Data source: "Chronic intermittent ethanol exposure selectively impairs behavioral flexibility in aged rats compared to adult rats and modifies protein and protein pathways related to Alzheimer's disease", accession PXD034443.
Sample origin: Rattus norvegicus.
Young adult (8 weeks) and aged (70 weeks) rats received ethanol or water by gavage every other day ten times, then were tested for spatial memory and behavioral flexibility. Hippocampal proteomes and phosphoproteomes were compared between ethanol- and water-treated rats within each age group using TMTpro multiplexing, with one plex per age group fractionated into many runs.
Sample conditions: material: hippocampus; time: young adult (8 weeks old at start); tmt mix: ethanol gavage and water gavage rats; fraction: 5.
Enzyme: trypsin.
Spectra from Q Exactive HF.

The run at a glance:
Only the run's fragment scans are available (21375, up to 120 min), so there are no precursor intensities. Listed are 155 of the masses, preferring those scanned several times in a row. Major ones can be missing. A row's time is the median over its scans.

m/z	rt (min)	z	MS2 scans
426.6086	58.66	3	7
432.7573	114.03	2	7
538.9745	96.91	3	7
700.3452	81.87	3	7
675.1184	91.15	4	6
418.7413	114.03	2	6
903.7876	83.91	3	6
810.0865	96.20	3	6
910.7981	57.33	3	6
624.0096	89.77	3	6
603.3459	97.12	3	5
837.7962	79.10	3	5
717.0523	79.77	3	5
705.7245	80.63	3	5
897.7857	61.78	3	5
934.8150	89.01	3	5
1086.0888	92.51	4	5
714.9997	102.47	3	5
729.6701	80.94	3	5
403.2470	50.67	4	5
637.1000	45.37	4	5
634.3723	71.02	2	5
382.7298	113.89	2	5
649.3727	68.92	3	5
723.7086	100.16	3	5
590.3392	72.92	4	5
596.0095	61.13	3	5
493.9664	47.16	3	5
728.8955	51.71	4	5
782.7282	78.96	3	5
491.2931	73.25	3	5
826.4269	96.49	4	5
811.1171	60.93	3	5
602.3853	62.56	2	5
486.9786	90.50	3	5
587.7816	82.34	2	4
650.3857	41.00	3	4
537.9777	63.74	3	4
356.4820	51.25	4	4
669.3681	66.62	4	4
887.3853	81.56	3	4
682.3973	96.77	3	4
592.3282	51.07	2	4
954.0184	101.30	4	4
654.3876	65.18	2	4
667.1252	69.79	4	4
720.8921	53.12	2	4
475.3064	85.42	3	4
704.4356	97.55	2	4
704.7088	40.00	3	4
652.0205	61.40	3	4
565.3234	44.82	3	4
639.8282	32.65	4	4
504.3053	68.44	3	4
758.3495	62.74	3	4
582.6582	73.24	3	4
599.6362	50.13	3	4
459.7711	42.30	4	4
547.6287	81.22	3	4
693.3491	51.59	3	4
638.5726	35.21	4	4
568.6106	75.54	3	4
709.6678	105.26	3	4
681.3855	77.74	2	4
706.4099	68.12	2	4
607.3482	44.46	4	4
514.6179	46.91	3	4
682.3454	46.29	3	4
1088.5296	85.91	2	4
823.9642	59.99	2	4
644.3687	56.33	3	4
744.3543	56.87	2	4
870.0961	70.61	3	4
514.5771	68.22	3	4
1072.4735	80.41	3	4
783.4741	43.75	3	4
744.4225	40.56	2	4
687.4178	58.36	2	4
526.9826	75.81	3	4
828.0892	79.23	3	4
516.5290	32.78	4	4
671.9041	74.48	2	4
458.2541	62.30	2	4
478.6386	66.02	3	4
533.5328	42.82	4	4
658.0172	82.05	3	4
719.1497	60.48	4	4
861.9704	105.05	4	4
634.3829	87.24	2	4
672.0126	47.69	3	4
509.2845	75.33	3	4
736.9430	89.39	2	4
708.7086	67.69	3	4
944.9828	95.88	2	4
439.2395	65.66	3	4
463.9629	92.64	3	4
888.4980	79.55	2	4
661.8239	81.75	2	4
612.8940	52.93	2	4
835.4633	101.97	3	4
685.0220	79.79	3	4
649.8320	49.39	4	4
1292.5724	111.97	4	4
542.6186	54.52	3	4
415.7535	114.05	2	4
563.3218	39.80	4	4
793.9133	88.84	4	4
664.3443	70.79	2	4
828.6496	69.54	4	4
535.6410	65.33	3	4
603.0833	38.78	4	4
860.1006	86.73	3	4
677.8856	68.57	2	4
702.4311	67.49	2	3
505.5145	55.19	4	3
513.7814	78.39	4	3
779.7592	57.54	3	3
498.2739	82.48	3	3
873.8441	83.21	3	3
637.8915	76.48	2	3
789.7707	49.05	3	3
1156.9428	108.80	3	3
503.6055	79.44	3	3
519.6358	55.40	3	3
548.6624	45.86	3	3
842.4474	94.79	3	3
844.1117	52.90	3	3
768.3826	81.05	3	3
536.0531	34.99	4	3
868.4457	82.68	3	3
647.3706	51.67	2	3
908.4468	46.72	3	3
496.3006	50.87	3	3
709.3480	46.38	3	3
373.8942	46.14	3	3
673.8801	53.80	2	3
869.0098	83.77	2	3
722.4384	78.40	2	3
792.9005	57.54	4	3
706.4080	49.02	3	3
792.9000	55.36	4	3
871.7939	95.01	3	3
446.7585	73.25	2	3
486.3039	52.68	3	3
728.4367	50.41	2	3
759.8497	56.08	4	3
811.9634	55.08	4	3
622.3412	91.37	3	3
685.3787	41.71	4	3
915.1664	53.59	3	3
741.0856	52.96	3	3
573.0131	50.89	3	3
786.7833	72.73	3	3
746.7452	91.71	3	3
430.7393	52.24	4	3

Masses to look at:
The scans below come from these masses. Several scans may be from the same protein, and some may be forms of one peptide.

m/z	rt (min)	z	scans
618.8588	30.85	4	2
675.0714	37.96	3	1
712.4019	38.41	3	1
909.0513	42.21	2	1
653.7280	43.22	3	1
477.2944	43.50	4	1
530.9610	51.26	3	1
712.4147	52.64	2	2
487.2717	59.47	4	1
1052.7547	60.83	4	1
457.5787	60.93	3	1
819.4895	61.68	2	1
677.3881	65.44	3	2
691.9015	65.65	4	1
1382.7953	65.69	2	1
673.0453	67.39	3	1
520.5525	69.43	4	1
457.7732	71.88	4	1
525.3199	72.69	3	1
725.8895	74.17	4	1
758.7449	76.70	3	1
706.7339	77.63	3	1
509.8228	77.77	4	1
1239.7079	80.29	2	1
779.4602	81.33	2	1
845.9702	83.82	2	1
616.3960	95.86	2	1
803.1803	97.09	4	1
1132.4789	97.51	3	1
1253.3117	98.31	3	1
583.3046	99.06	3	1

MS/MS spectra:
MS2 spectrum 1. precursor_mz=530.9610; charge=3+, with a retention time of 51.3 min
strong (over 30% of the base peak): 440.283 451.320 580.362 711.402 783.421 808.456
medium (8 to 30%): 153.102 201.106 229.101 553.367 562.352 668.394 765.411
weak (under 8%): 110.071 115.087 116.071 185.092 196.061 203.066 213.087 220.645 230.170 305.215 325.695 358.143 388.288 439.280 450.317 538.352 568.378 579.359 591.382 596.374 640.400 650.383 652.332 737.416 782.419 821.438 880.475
Identified fragments:
mz,ion
451.32,y1 +K[+304.2071]
580.36,y2 +E
711.40,y3 +M
808.46,y4 +P
668.39,b3 +[+304.2071]-YLS
783.42,b4 +D
880.48,b5 +P
562.35,y2-H2O
650.38,b3-H2O
765.41,b4-H2O
440.28,a1
553.37,a2
640.40,a3
185.09,internal-DP-CO
201.11,internal-PM-CO
203.07,internal-SD
213.09,internal-DP
229.10,internal-PM
358.14,internal-PME
305.22,tag ion
Proposed peptide: [+304.2071]-YLSDPMEK[+304.2071] (0.99)

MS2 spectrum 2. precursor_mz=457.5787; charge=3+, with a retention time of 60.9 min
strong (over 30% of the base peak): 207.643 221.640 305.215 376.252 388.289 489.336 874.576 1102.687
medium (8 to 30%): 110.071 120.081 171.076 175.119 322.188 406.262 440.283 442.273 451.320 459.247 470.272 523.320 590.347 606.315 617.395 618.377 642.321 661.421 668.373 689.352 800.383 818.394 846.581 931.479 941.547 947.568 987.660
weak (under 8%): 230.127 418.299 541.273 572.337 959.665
Identified fragments:
mz,ion
175.12,y1 +R
322.19,y2 +F
459.25,y3 +H
230.13,y3^2
606.32,y4 +F
376.25,b1 +[+304.2071]-A
489.34,b2 +I
618.38,b3 +E
689.35,y5-CH4SO
818.39,y6-CH4SO
931.48,y7-CH4SO
110.07,imm H
120.08,imm F
305.22,tag ion
Proposed peptide: [+304.2071]-AIEM[+15.9949]FHFR (0.99)

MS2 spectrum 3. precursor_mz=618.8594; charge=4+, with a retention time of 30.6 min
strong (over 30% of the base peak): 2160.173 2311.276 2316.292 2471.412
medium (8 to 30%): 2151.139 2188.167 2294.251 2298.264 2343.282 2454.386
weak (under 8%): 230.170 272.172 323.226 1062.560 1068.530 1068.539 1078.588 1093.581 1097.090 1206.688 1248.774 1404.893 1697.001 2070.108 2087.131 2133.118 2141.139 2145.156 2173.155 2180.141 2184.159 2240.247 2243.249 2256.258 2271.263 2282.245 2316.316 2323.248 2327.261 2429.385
Identified fragments:
mz,ion
272.17,y2 +PR
1404.89,y7
1697.00,y9 +YE
1068.53,b6
Proposed peptide: [+304.2071]-GREEYEGPNK[+304.2071]K[+304.2071]PR (0.90)

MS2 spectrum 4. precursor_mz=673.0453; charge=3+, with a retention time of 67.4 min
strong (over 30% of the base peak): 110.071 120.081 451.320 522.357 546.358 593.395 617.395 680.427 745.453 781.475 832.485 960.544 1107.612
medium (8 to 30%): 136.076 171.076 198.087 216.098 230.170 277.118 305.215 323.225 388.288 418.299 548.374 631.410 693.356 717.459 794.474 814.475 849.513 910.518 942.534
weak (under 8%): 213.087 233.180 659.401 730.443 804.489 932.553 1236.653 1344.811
Identified fragments:
mz,ion
451.32,y1 +K[+304.2071]
522.36,y2 +A
593.40,y3 +A
680.43,y4 +S
781.48,y5 +T
910.52,y6 +E
418.30,b1 +[+304.2071]-L
546.36,b2 +Q
617.40,b3 +A
745.45,b5 +GA
832.49,b6 +S
960.54,b7 +Q
1107.61,b8 +F
1236.65,b9 +E
814.48,b6-H2O
942.53,b7-H2O
717.46,a5
804.49,a6
932.55,a7
198.09,internal-SQ-H2O
216.10,internal-SQ
277.12,internal-FE
120.08,imm F
305.22,tag ion
Proposed peptide: [+304.2071]-LQAGASQFETSAAK[+304.2071] (0.99)

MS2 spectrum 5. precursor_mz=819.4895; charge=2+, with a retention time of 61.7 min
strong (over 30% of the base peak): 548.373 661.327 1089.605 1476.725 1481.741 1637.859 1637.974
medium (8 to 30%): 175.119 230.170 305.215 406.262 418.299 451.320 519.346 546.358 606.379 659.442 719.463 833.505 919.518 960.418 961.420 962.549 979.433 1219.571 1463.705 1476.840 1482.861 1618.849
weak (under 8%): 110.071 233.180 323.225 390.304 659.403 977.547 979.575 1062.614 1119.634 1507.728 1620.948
Identified fragments:
mz,ion
451.32,y1 +K[+304.2071]
548.37,y2 +P
919.52,y5 +NEQ
1119.63,y7 +SI
406.26,b1 +[+304.2071]-T
519.35,b2 +L
606.38,b3 +S
719.46,b4 +I
833.51,b5 +N
962.55,b6 +E
659.40,y3-NH3
1637.97,precursor
305.22,tag ion
Proposed peptide: [+304.2071]-TLSINEQPK[+304.2071] (0.99)

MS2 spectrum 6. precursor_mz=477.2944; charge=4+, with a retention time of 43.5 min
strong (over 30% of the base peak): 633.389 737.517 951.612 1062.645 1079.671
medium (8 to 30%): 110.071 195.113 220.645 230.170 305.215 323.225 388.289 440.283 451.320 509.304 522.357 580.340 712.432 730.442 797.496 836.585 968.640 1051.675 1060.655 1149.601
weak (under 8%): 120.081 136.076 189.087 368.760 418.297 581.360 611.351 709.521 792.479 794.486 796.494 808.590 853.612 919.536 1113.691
Identified fragments:
mz,ion
451.32,y1 +K[+304.2071]
522.36,y2 +A
633.39,y3 +E[-18.0106]
730.44,y4 +P
737.52,b1 +[+304.2071]-K[+304.2071]
836.59,b2 +V
951.61,b3 +D
1079.67,b4 +Q
712.43,y4-H2O
1062.65,b4-NH3
709.52,a1
808.59,a2
1051.68,a4
195.11,internal-PP
305.22,tag ion
Proposed peptide: [+304.2071]-K[+304.2071]VDQPPE[-18.0106]AK[+304.2071] (0.90)

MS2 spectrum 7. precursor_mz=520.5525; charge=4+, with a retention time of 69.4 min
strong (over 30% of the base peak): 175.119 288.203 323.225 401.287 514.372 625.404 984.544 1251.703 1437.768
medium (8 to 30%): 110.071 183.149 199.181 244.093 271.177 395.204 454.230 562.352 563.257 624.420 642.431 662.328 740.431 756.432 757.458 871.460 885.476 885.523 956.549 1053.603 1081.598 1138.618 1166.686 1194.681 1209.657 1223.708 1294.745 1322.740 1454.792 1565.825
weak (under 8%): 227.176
Identified fragments:
mz,ion
175.12,y1 +R
288.20,y2 +L
401.29,y3 +L
514.37,y4 +I
642.43,y5 +Q
757.46,y6 +D
885.52,y8 +GA
885.48,b6
984.54,b7 +V
1081.60,b8 +P
1194.68,b9 +L
1251.70,b10 +G
1322.74,b11 +A
1437.77,b12 +D
1565.83,b13 +Q
271.18,y2-NH3
625.40,y5-NH3
740.43,y6-NH3
562.35,a3
956.55,a7
1053.60,a8
1166.69,a9
1223.71,a10
1294.75,a11
199.18,internal-IL-CO
227.18,internal-IL
244.09,internal-DQ
395.20,internal-HGTV
454.23,internal-PLGAD
110.07,imm H
Proposed peptide: [+304.2071]-LDGHGTVPLGADQILLR (0.99)

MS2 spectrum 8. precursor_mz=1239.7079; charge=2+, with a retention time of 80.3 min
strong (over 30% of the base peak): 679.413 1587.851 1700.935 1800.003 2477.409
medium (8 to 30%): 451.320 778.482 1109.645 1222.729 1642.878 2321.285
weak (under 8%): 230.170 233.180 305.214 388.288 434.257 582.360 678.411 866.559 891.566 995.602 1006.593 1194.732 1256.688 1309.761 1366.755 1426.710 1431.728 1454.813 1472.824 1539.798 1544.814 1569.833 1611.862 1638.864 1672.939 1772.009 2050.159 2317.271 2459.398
Identified fragments:
mz,ion
451.32,y1 +K[+304.2071]
582.36,y2 +M
679.41,y3 +P
778.48,y4 +V
891.57,y5 +L
1006.59,y6 +D
1256.69,y8 +SY
434.26,b1 +[+304.2071]-E
866.56,b2 +K[+304.2071]
995.60,b3 +E
1109.65,b4 +N
1222.73,b5 +L
1309.76,b6 +S
1472.82,b7 +Y
1587.85,b8 +D
1700.94,b9 +L
1800.00,b10 +V
1454.81,b7-H2O
1569.83,b8-H2O
1194.73,a5
1672.94,a9
1772.01,a10
305.21,tag ion
Proposed peptide: [+304.2071]-EK[+304.2071]ENLSYDLVPMK[+304.2071] (0.99)

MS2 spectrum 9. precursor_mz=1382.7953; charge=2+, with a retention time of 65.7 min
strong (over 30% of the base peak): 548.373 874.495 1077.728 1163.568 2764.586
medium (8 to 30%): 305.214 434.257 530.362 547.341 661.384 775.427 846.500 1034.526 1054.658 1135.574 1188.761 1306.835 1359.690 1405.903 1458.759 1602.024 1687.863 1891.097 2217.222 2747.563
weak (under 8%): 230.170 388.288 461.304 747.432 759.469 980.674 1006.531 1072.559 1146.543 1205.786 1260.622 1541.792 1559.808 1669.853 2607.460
Identified fragments:
mz,ion
548.37,y2 +PK[+304.2071]
980.67,y3 +K[+304.2071]
1077.73,y4 +P
1205.79,y5 +Q
1306.84,y6 +T
1405.90,y7 +V
1602.02,y9 +PV
1891.10,y11 +C[+57.0215]E
434.26,b1 +[+304.2071]-E
547.34,b2 +L
661.38,b3 +N
775.43,b4 +N
874.50,b5 +V
1034.53,b6 +C[+57.0215]
1163.57,b7 +E
1260.62,b8 +P
1359.69,b9 +V
1458.76,b10 +V
1559.81,b11 +T
1687.86,b12 +Q
2217.22,b14 +PK[+304.2071]
530.36,y2-H2O
1188.76,y5-NH3
1146.54,b7-NH3
1541.79,b11-H2O
1669.85,b12-H2O
747.43,a4
846.50,a5
1006.53,a6
1135.57,a7
2764.59,precursor
759.47,internal-TQPK[+304.2071]
305.21,tag ion
Proposed peptide: [+304.2071]-ELNNVC[+57.0215]EPVVTQPK[+304.2071]PK[+304.2071] (0.99)

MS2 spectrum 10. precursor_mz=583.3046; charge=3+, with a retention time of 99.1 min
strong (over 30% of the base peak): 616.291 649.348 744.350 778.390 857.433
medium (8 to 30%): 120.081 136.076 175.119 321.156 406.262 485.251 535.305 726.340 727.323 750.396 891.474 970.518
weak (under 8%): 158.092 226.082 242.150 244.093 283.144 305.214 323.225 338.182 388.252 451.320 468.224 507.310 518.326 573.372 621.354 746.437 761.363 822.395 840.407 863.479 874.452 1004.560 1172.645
Identified fragments:
mz,ion
175.12,y1 +R
338.18,y2 +Y
485.25,y3 +F
616.29,y4 +M
744.35,y5 +Q
857.43,y6 +L
970.52,y7 +L
406.26,b1 +[+304.2071]-T
535.31,b2 +E
649.35,b3 +N
778.39,b4 +E
891.47,b5 +L
1004.56,b6 +L
158.09,y1-NH3
321.16,y2-NH3
468.22,y3-NH3
727.32,y5-NH3
840.41,y6-NH3
761.36,b4-NH3
874.45,b5-NH3
507.31,a2
621.35,a3
750.40,a4
863.48,a5
226.08,internal-EN-H2O
242.15,internal-LQ
244.09,internal-EN
120.08,imm F
136.08,imm Y
305.21,tag ion
Proposed peptide: [+304.2071]-TENELLQMFYR (0.99)

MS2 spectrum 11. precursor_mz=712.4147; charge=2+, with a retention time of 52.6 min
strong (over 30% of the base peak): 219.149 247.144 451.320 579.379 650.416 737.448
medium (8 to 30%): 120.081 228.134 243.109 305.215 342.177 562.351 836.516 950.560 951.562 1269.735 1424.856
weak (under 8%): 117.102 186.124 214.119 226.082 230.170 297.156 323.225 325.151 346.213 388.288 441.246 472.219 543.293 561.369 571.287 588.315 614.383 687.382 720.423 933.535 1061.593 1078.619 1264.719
Identified fragments:
mz,ion
451.32,y1 +K[+304.2071]
579.38,y2 +Q
650.42,y3 +A
737.45,y4 +S
836.52,y5 +V
950.56,y6 +N
1078.62,y7 +Q
247.14,b2 +FV
346.21,b3 +V
588.32,b5 +QN
687.38,b6 +V
561.37,y2-H2O
562.35,y2-NH3
720.42,y4-NH3
933.54,y6-NH3
1061.59,y7-NH3
571.29,b5-NH3
219.15,a2
186.12,internal-NV-CO
214.12,internal-NV
228.13,internal-VQ
243.11,internal-QN
342.18,internal-VQN
441.25,internal-VVQN
120.08,imm F
305.22,tag ion
951.56,y6 iso1
Proposed peptide: FVVQNVSAQK[+304.2071] (0.99)

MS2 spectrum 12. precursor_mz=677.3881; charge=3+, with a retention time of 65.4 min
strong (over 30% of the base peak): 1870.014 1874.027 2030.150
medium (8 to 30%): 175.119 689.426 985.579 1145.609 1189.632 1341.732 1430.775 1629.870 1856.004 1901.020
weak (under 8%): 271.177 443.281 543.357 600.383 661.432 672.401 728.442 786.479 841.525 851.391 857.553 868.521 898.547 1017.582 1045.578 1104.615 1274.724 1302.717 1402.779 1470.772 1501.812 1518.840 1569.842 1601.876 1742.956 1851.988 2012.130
Identified fragments:
mz,ion
175.12,y1 +R
600.38,y5
728.44,y6 +Q
841.53,y7 +L
898.55,y8 +G
985.58,y9 +S
1145.61,y10 +C[+57.0215]
1341.73,y12 +PV
1470.77,y13 +E
1569.84,y14 +V
689.43,b3 +[+304.2071]-RVE
786.48,b4 +P
443.28,b5^2 +V
1045.58,b6 +C[+57.0215]
1189.63,b8 +SG
1302.72,b9 +L
1430.78,b10 +Q
1501.81,b11 +A
1629.87,b12 +Q
1742.96,b13 +I
271.18,y2-NH3
543.36,b2-NH3
672.40,b3-NH3
868.52,b5-NH3
661.43,a3
1017.58,a6
1274.72,a9
1402.78,a10
1601.88,a12
2030.15,precursor
Proposed peptide: [+304.2071]-RVEPVC[+57.0215]SGLQAQILR (0.99)

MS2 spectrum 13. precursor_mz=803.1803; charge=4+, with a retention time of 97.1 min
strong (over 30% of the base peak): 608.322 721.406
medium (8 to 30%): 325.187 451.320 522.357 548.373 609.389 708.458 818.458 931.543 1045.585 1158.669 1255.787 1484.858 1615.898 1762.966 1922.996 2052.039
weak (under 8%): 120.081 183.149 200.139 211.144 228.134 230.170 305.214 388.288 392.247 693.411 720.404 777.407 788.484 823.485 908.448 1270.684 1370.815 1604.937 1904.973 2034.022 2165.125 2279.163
Identified fragments:
mz,ion
451.32,y1 +K[+304.2071]
522.36,y2 +A
609.39,y3 +S
708.46,y4 +V
823.49,y5 +D
1255.79,y6 +K[+304.2071]
1370.82,y7 +D
1484.86,y8 +N
1615.90,y9 +M
1762.97,y10 +F
1923.00,y11 +C[+57.0215]
2052.04,y12 +E
2165.13,y13 +I
2279.16,y14 +N
392.25,b1 +[+304.2071]-S
608.32,b3 +TD
721.41,b4 +L
818.46,b5 +P
931.54,b6 +L
1045.59,b7 +N
1158.67,b8 +I
1904.97,y11-H2O
2034.02,y12-H2O
1270.68,b9-NH3
693.41,a4
183.15,internal-LP-CO
200.14,internal-LN-CO
211.14,internal-LP
228.13,internal-LN
325.19,internal-PLN
777.41,internal-NDK[+304.2071]D
120.08,imm F
305.21,tag ion
Proposed peptide: [+304.2071]-STDLPLNIEC[+57.0215]FMNDK[+304.2071]DVSAK[+304.2071] (0.99)

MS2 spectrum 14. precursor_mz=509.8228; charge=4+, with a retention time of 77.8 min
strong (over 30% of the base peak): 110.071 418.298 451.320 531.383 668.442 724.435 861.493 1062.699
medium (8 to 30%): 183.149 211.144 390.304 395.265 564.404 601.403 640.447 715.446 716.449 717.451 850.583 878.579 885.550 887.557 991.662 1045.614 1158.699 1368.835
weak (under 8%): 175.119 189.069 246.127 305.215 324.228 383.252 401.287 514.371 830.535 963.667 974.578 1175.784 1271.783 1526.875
Identified fragments:
mz,ion
451.32,y1 +K[+304.2071]
564.40,y2 +L
724.44,y3 +C[+57.0215]
861.49,y4 +H
974.58,y5 +I
1045.61,y6 +A
1158.70,y7 +I
1271.78,y8 +L
1368.84,y9 +P
418.30,b1 +[+304.2071]-I
531.38,b2 +I
668.44,b3 +H
383.25,b4^2 +P
878.58,b5 +L
991.66,b6 +I
1062.70,b7 +A
1175.78,b8 +I
390.30,a1
640.45,a3
850.58,a5
963.67,a6
183.15,internal-PL-CO
211.14,internal-PL
324.23,internal-PLI
395.27,internal-PLIA
110.07,imm H
305.22,tag ion
Proposed peptide: [+304.2071]-IIHPLIAIHC[+57.0215]LK[+304.2071] (0.99)

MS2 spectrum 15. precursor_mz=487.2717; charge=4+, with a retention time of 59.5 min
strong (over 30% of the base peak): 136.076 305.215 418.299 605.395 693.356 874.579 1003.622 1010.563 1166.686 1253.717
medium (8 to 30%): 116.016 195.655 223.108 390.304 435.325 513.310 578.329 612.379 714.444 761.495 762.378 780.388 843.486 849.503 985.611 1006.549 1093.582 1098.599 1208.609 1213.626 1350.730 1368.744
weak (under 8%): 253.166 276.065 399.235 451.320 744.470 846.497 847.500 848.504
Identified fragments:
mz,ion
451.32,y1 +K[+304.2071]
605.40,y3 +PG
761.50,y4 +R
874.58,y5 +I
1003.62,y6 +E
1166.69,y7 +Y
1253.72,y8 +S
1368.74,y9 +D
418.30,b1 +[+304.2071]-L
578.33,b2 +C[+57.0215]
693.36,b3 +D
780.39,b4 +S
744.47,y4-NH3
985.61,y6-H2O
1350.73,y9-H2O
762.38,b4-H2O
390.30,a1
276.07,internal-C[+57.0215]D
399.24,internal-EIR
136.08,imm Y
305.22,tag ion
Proposed peptide: [+304.2071]-LC[+57.0215]DSYEIRPGK[+304.2071] (0.99)

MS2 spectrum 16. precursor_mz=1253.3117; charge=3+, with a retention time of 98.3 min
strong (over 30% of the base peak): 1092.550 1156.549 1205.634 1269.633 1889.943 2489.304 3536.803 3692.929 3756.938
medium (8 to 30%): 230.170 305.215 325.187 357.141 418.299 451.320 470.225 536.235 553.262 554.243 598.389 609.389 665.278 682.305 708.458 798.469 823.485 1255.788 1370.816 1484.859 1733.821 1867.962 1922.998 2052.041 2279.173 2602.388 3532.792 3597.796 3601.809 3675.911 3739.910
Compared with scan 13, the neutral mass is about 548.22 Da heavier. Shared peaks include scan 13's y4, y5, y6, y7, y8, y11, y12 and y14. Shifted by that mass: that scan's b3 to 1156.55 (b8 here), b4 to 1269.63 (b9 here).
Identified fragments:
mz,ion
451.32,y1 +K[+304.2071]
609.39,y3 +SA
708.46,y4 +V
823.49,y5 +D
1255.79,y6 +K[+304.2071]
1370.82,y7 +D
1484.86,y8 +N
1923.00,y11 +C[+57.0215]FM
2052.04,y12 +E
2279.17,y14 +NI
2489.30,y16 +PL
2602.39,y17 +L
418.30,b1 +[+304.2071]-L
1156.55,b8
1269.63,b9 +L
1092.55,b8-CH4SO
1205.63,b9-CH4SO
325.19,internal-PLN
305.22,tag ion
Proposed peptide: [+304.2071]-LM[+15.9949]SSNSTDLPLNIEC[+57.0215]FMNDK[+304.2071]DVSAK[+304.2071] (0.99)

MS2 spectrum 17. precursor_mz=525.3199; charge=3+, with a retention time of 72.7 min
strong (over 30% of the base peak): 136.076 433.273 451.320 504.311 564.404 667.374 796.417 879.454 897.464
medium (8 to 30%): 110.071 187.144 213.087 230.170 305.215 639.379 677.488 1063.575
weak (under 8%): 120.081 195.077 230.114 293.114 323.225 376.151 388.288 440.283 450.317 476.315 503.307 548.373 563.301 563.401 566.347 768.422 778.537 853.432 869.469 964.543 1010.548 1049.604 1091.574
Identified fragments:
mz,ion
451.32,y1 +K[+304.2071]
564.40,y2 +L
677.49,y3 +I
778.54,y4 +T
433.27,b1 +[+304.2071]-Q
504.31,b2 +A
667.37,b3 +Y
796.42,b4 +E
897.46,b5 +T
1010.55,b6 +I
879.45,b5-H2O
476.32,a2
639.38,a3
768.42,a4
869.47,a5
293.11,internal-YE
136.08,imm Y
305.22,tag ion
Proposed peptide: [+304.2071]-QAYETILK[+304.2071] (0.99)

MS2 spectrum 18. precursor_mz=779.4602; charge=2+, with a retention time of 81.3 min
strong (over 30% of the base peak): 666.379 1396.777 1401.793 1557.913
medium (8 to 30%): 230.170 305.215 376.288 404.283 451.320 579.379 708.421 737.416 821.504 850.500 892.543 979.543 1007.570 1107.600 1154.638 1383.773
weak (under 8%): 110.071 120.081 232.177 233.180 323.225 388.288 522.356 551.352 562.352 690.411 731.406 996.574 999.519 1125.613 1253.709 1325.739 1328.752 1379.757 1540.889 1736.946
Identified fragments:
mz,ion
451.32,y1 +K[+304.2071]
579.38,y2 +Q
708.42,y3 +E
821.50,y4 +I
892.54,y5 +A
1007.57,y6 +D
1154.64,y7 +F
404.28,b1 +[+304.2071]-V
551.35,b2 +F
666.38,b3 +D
737.42,b4 +A
850.50,b5 +I
979.54,b6 +E
1107.60,b7 +Q
562.35,y2-NH3
690.41,y3-H2O
376.29,a1
1557.91,precursor
120.08,imm F
305.22,tag ion
Proposed peptide: [+304.2071]-VFDAIEQK[+304.2071] (0.99)

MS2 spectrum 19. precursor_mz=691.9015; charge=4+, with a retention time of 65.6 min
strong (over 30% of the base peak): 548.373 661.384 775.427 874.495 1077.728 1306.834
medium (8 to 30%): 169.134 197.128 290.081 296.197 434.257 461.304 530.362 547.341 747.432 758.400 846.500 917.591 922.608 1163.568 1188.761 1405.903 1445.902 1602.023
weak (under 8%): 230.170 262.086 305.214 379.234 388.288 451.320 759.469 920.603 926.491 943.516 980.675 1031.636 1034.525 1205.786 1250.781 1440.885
The same neutral mass as scan 9, in a different charge state and at about the same time. Shared peaks include that scan's b7, y2, y3, y4, y5, y6, y7 and y9.
Identified fragments:
mz,ion
451.32,y1 +K[+304.2071]
548.37,y2 +P
980.68,y3 +K[+304.2071]
1077.73,y4 +P
1205.79,y5 +Q
1306.83,y6 +T
1405.90,y7 +V
1602.02,y9 +PV
434.26,b1 +[+304.2071]-E
547.34,b2 +L
661.38,b3 +N
775.43,b4 +N
874.50,b5 +V
1034.53,b6 +C[+57.0215]
1163.57,b7 +E
530.36,y2-H2O
1188.76,y5-NH3
758.40,b4-NH3
747.43,a4
846.50,a5
169.13,internal-PV-CO
197.13,internal-PV
262.09,internal-C[+57.0215]E-CO
290.08,internal-C[+57.0215]E
296.20,internal-PVV
759.47,internal-TQPK[+304.2071]
305.21,tag ion
Proposed peptide: [+304.2071]-ELNNVC[+57.0215]EPVVTQPK[+304.2071]PK[+304.2071] (0.99)

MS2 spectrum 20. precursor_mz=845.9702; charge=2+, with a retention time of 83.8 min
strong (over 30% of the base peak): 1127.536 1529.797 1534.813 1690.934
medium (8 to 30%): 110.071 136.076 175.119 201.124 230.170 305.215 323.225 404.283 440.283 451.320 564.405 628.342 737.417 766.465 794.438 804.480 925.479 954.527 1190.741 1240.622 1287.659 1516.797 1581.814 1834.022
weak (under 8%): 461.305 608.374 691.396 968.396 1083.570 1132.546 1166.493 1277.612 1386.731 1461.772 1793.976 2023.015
Identified fragments:
mz,ion
451.32,y1 +K[+304.2071]
564.41,y2 +L
766.47,y4 +SD
954.53,y6 +GM
1083.57,y7 +E
1287.66,y9 +GF
404.28,b1 +[+304.2071]-V
461.31,b2 +G
608.37,b3 +F
737.42,b4 +E
794.44,b5 +G
925.48,b6 +M
1127.54,b8 +SD
1240.62,b9 +L
1690.93,precursor
305.22,tag ion
Proposed peptide: [+304.2071]-VGFEGMSDLK[+304.2071] (0.99)

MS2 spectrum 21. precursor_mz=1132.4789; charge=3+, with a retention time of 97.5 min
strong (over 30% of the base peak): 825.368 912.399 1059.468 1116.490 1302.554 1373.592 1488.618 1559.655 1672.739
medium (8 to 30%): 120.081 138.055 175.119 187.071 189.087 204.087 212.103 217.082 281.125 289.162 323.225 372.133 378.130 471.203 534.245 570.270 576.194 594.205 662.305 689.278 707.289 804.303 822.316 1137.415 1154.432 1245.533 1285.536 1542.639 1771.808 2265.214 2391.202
Identified fragments:
mz,ion
175.12,y1 +R
289.16,y2 +N
534.25,y4 +NM
662.31,y5 +Q
825.37,y6 +Y
912.40,y7 +S
1059.47,y8 +F
1116.49,y9 +G
1245.53,y10 +E
1302.55,y11 +G
1373.59,y12 +A
1488.62,y13 +D
1559.66,y14 +A
1672.74,y15 +I
1771.81,y16 +V
217.08,b2 +SE
594.21,b5 +FDD
707.29,b6 +I
822.32,b7 +D
1154.43,b10 +MSN
1285.54,y11-NH3
1542.64,y14-NH3
576.19,b5-H2O
689.28,b6-H2O
804.30,b7-H2O
1137.42,b10-NH3
189.09,a2
187.07,internal-AD
212.10,internal-NP
372.13,internal-PNC[+57.0215]
378.13,internal-FDD
471.20,internal-PNC[+57.0215]V
570.27,internal-PNC[+57.0215]VV
120.08,imm F
Proposed peptide: SEFDDIDMSNPNC[+57.0215]VVIADAGEGFSYQNMNR (0.99)

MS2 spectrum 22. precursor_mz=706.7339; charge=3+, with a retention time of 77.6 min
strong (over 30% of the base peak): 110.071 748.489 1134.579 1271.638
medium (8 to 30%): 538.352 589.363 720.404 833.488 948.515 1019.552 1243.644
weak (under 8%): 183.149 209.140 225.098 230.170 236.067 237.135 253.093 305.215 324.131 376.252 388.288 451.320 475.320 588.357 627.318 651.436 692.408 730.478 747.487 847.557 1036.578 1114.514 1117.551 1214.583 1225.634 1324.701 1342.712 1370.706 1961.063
Identified fragments:
mz,ion
451.32,y1 +K[+304.2071]
538.35,y2 +S
651.44,y3 +L
748.49,y4 +P
847.56,y5 +V
376.25,b1 +[+304.2071]-A
475.32,b2 +V
589.36,b3 +N
720.40,b4 +M
833.49,b5 +L
948.52,b6 +D
1019.55,b7 +A
1134.58,b8 +D
1271.64,b9 +H
1370.71,b10 +V
730.48,y4-H2O
1117.55,b8-NH3
627.32,b9-H2O^2
692.41,a4
1243.64,a9
1342.71,a10
209.14,internal-HV-CO
225.10,internal-DH-CO
237.14,internal-HV
253.09,internal-DH
324.13,internal-ADH
110.07,imm H
305.22,tag ion
Proposed peptide: [+304.2071]-AVNMLDADHVPLSK[+304.2071] (0.99)

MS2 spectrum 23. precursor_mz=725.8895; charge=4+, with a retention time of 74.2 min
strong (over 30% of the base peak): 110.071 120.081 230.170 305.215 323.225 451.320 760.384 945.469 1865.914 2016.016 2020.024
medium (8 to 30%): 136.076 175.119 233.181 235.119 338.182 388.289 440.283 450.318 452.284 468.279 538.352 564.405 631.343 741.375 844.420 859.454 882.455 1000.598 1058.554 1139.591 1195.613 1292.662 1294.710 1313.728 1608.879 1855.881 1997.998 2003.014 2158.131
Identified fragments:
mz,ion
175.12,y1 +R
338.18,y2 +Y
844.42,y6
945.47,y7 +T
1058.55,y8 +L
1195.61,y9 +H
1292.66,y10 +P
468.28,b1 +[+304.2071]-Y
631.34,b2 +Y
760.38,b3 +E
859.45,b4 +V
1608.88,b8
440.28,a1
110.07,imm H
136.08,imm Y
305.22,tag ion
Proposed peptide: [+304.2071]-YYEVSTEK[+304.2071]PHLTYLTEYR (0.99)

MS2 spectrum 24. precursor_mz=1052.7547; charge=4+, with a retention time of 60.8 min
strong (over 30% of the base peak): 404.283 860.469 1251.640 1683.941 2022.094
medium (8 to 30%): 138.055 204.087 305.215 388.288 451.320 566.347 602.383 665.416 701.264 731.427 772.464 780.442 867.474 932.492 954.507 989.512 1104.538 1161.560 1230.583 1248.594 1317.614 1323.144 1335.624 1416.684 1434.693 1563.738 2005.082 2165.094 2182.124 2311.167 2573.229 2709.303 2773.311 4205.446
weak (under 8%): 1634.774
Identified fragments:
mz,ion
451.32,y1 +K[+304.2071]
566.35,y2 +D
665.42,y3 +V
780.44,y4 +D
867.47,y5 +S
954.51,y6 +S
1251.64,y9 +PAE
1683.94,y10 +K[+304.2071]
1323.14,y18^2
404.28,b1 +[+304.2071]-V
602.38,b3 +PT
731.43,b4 +E
860.47,b5 +E
989.51,b6 +E
1104.54,b7 +D
1161.56,b8 +G
1248.59,b9 +S
1335.62,b10 +S
1434.69,b11 +V
1563.74,b12 +E
1634.77,b13 +A
2005.08,y13-H2O
1230.58,b9-H2O
1317.61,b10-H2O
1416.68,b11-H2O
701.26,internal-PTEEED
772.46,internal-PNQK[+304.2071]
305.22,tag ion
Proposed peptide: [+304.2071]-VPTEEEDGSSVEADM[+15.9949]EC[+57.0215]PNQK[+304.2071]PAESSDVDK[+304.2071] (0.99)

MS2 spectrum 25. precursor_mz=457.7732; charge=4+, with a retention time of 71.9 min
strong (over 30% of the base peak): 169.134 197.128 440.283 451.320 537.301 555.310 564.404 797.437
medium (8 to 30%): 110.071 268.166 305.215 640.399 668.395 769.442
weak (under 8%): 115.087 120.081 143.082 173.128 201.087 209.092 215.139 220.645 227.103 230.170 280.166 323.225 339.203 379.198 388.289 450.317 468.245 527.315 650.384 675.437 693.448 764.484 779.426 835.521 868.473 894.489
Identified fragments:
mz,ion
451.32,y1 +K[+304.2071]
564.40,y2 +L
693.45,y3 +E
764.48,y4 +A
835.52,y5 +A
555.31,b2 +[+304.2071]-YS
668.40,b3 +L
797.44,b4 +E
894.49,b5 +P
675.44,y3-H2O
537.30,b2-H2O
650.38,b3-H2O
779.43,b4-H2O
440.28,a1
527.32,a2
640.40,a3
769.44,a4
115.09,internal-AA-CO
143.08,internal-AA
169.13,internal-PV-CO
197.13,internal-PV
201.09,internal-AE
209.09,internal-EP-H2O
227.10,internal-EP
268.17,internal-PVA
339.20,internal-PVAA
468.25,internal-PVAAE
305.22,tag ion
Proposed peptide: [+304.2071]-YSLEPVAAELK[+304.2071] (0.99)

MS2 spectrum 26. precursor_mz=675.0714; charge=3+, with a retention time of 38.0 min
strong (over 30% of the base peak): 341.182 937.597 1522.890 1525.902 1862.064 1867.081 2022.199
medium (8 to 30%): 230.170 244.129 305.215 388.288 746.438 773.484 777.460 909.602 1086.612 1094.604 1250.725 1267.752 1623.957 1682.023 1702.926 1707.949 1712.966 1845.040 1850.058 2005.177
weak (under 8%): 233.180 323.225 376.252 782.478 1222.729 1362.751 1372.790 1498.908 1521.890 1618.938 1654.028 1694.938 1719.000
Identified fragments: no assignments
Proposed peptide: not identified

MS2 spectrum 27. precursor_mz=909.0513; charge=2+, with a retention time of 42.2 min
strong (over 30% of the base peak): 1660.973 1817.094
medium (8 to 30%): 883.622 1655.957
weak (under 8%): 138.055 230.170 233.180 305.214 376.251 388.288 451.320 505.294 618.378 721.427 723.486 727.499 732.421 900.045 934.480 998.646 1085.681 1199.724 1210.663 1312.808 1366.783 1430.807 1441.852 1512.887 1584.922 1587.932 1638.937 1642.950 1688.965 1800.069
Identified fragments:
mz,ion
451.32,y1 +K[+304.2071]
883.62,y2 +K[+304.2071]
998.65,y3 +D
1085.68,y4 +S
1199.72,y5 +N
1312.81,y6 +L
1441.85,y7 +E
721.43,y7^2
376.25,b1 +[+304.2071]-A
505.29,b2 +E
618.38,b3 +L
732.42,b4 +N
934.48,b6 +SD
1366.78,b7 +K[+304.2071]
900.05,precursor-H2O^2
1817.09,precursor
305.21,tag ion
Proposed peptide: [+304.2071]-AELNSDK[+304.2071]K[+304.2071] (0.99)

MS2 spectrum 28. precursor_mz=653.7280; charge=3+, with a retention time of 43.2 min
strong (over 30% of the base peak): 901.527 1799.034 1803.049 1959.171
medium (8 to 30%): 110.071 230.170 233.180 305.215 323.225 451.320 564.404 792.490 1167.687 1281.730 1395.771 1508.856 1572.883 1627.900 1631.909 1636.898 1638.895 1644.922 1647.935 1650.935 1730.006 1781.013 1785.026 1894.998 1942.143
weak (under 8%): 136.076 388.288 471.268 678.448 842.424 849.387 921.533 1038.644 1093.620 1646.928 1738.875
Identified fragments:
mz,ion
451.32,y1 +K[+304.2071]
564.40,y2 +L
678.45,y3 +N
792.49,y4 +N
921.53,y5 +E
1093.62,y7 +TA
1038.64,b4
1167.69,b5 +E
1281.73,b6 +N
1395.77,b7 +N
1508.86,b8 +L
1959.17,precursor
305.22,tag ion
Proposed peptide: [+304.2071]-K[+304.2071]ETAENNLK[+304.2071] (0.99)

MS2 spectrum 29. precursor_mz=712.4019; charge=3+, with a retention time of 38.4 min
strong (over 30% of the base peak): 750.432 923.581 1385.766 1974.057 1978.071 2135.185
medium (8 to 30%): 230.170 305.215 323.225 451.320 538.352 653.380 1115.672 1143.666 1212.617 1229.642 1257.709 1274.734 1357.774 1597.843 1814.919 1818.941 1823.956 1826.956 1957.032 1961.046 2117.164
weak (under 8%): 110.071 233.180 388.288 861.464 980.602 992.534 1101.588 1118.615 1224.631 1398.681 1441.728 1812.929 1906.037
Identified fragments:
mz,ion
451.32,y1 +K[+304.2071]
538.35,y2 +S
653.38,y3 +D
750.43,y4 +P
992.53,y6 +NQ
1212.62,y8 +GY
1398.68,y10 +AD
923.58,b3 +[+304.2071]-K[+304.2071]AD
980.60,b4 +G
1143.67,b5 +Y
1257.71,b6 +N
1385.77,b7 +Q
1597.84,b9 +PD
861.46,y5-NH3
1115.67,a5
1357.77,a7
2135.19,precursor
305.22,tag ion
Proposed peptide: [+304.2071]-K[+304.2071]ADGYNQPDSK[+304.2071] (0.99)

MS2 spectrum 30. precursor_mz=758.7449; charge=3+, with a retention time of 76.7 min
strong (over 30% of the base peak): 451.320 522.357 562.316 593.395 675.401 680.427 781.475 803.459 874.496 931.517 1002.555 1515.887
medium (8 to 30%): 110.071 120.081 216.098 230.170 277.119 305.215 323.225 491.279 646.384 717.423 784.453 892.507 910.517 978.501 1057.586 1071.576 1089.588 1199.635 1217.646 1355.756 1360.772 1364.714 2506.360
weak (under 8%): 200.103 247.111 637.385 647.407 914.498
Against scan 4, the neutral mass is about 257.10 Da heavier. Shared peaks include that scan's y1, y2, y3, y4, y5 and y6. Moved by the same mass: that scan's b1 to 675.40 (b4 here), b2 to 803.46 (b5 here), b3 to 874.50 (b6 here), b5 to 1002.56 (b8 here), b6 to 1089.59 (b9 here).
Identified fragments:
mz,ion
451.32,y1 +K[+304.2071]
522.36,y2 +A
593.40,y3 +A
680.43,y4 +S
781.48,y5 +T
910.52,y6 +E
1057.59,y7 +F
491.28,b2 +[+304.2071]-AD
562.32,b3 +A
675.40,b4 +L
803.46,b5 +Q
874.50,b6 +A
931.52,b7 +G
1002.56,b8 +A
1089.59,b9 +S
1217.65,b10 +Q
1364.71,b11 +F
892.51,y6-H2O
914.50,b7-NH3
1071.58,b9-H2O
1199.64,b10-H2O
647.41,a4
200.10,internal-QA
216.10,internal-SQ
277.12,internal-FE
120.08,imm F
305.22,tag ion
Proposed peptide: [+304.2071]-ADALQAGASQFETSAAK[+304.2071] (0.99)

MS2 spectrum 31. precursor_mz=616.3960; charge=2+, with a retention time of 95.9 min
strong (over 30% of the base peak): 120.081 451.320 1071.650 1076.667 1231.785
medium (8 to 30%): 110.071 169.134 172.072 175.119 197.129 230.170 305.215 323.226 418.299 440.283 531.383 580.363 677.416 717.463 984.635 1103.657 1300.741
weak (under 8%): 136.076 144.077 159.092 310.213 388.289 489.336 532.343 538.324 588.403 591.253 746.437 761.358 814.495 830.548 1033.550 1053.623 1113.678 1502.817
Identified fragments:
mz,ion
175.12,y1 +R
814.50,y6
418.30,b1 +[+304.2071]-L
531.38,b2 +L
717.46,b3 +W
830.55,b4 +I
1231.79,precursor
159.09,imm W
305.22,tag ion
Proposed peptide: [+304.2071]-LLWIVQR (0.85)

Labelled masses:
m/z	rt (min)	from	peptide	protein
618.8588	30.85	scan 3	[+304.2071]-GREEYEGPNK[+304.2071]K[+304.2071]PR	Sfpq
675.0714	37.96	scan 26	no label	-
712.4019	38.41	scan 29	[+304.2071]-K[+304.2071]ADGYNQPDSK[+304.2071]	Hnrnpr
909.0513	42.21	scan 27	[+304.2071]-AELNSDK[+304.2071]K[+304.2071]	Ap1b1
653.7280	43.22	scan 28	[+304.2071]-K[+304.2071]ETAENNLK[+304.2071]	Hsph1
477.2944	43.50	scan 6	[+304.2071]-K[+304.2071]VDQPPE[-18.0106]AK[+304.2071]	Hsph1
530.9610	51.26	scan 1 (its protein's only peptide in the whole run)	[+304.2071]-YLSDPMEK[+304.2071]	Synpr (rests on one peptide)
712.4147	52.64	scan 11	FVVQNVSAQK[+304.2071]	Hsph1
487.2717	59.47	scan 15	[+304.2071]-LC[+57.0215]DSYEIRPGK[+304.2071]	Hnrnpr
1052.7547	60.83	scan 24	[+304.2071]-VPTEEEDGSSVEADM[+15.9949]EC[+57.0215]PNQK[+304.2071]PAESSDVDK[+304.2071]	Hsph1
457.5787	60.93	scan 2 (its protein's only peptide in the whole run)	[+304.2071]-AIEM[+15.9949]FHFR	Acot11 (rests on one peptide)
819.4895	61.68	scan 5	[+304.2071]-TLSINEQPK[+304.2071]	Samd9l
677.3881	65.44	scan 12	[+304.2071]-RVEPVC[+57.0215]SGLQAQILR	Chchd6
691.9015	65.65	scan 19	[+304.2071]-ELNNVC[+57.0215]EPVVTQPK[+304.2071]PK[+304.2071]	Hsph1
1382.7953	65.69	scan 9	[+304.2071]-ELNNVC[+57.0215]EPVVTQPK[+304.2071]PK[+304.2071]	Hsph1
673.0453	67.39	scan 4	[+304.2071]-LQAGASQFETSAAK[+304.2071]	Vamp3 (or a close relative)
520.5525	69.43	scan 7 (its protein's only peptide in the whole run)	[+304.2071]-LDGHGTVPLGADQILLR	Atp8a1 (rests on one peptide)
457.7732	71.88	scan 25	[+304.2071]-YSLEPVAAELK[+304.2071]	Pgk1
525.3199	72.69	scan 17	[+304.2071]-QAYETILK[+304.2071]	Ap1b1
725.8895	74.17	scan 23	[+304.2071]-YYEVSTEK[+304.2071]PHLTYLTEYR	Coro2a
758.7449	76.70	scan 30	[+304.2071]-ADALQAGASQFETSAAK[+304.2071]	Vamp3 (or a close relative)
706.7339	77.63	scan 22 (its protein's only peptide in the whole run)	[+304.2071]-AVNMLDADHVPLSK[+304.2071]	Pkp2 (rests on one peptide)
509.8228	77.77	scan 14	[+304.2071]-IIHPLIAIHC[+57.0215]LK[+304.2071]	Samd9l
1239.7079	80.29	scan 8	[+304.2071]-EK[+304.2071]ENLSYDLVPMK[+304.2071]	Hsph1
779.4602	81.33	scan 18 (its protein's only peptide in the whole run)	[+304.2071]-VFDAIEQK[+304.2071]	Inf2 (rests on one peptide)
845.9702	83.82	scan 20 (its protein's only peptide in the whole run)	[+304.2071]-VGFEGMSDLK[+304.2071]	Mib1 (rests on one peptide)
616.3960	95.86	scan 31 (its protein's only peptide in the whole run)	[+304.2071]-LLWIVQR	Lingo3 (rests on one peptide)
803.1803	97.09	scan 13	[+304.2071]-STDLPLNIEC[+57.0215]FMNDK[+304.2071]DVSAK[+304.2071]	Hsph1
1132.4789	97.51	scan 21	SEFDDIDMSNPNC[+57.0215]VVIADAGEGFSYQNMNR	Lhpp
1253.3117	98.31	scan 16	[+304.2071]-LM[+15.9949]SSNSTDLPLNIEC[+57.0215]FMNDK[+304.2071]DVSAK[+304.2071]	Hsph1
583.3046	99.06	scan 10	[+304.2071]-TENELLQMFYR	Coro2a

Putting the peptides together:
- Scans 4 and 30: 2 peptides of Vesicle-associated membrane protein 3 (Vamp3, P63025). These scans cover residues 54-70 of its 103 residues. Each could also come from a close relative.
- Scans 5 and 14: 2 peptides of Sterile alpha motif domain containing 9 like (Samd9l, A0A8I6AKY8). These scans cover residues 93-101 and 977-988 of its 1574 residues.
- Scans 6, 8, 9, 11, 13, 16, 19, 24 and 28: 8 peptides of Heat shock protein 105 kDa (Hsph1, Q66HA8). These scans cover residues 83-95, 126-134, 276-300, 462-471, 501-530, 578-586 and 792-807 of its 858 residues.
- Scans 10 and 23: 2 peptides of Coronin (Coro2a, A0A0G2QC56). These scans cover residues 316-333 and 497-507 of its 543 residues.
- Scans 15 and 29: 2 peptides of Heterogeneous nuclear ribonucleoprotein Q (Hnrnpr, Q566E4). These scans cover residues 225-235 and 573-583 of its 632 residues.
- Scans 17 and 27: 2 peptides of AP-1 complex subunit beta-1 (Ap1b1, P52303). These scans cover residues 20-27 and 941-948 of its 949 residues.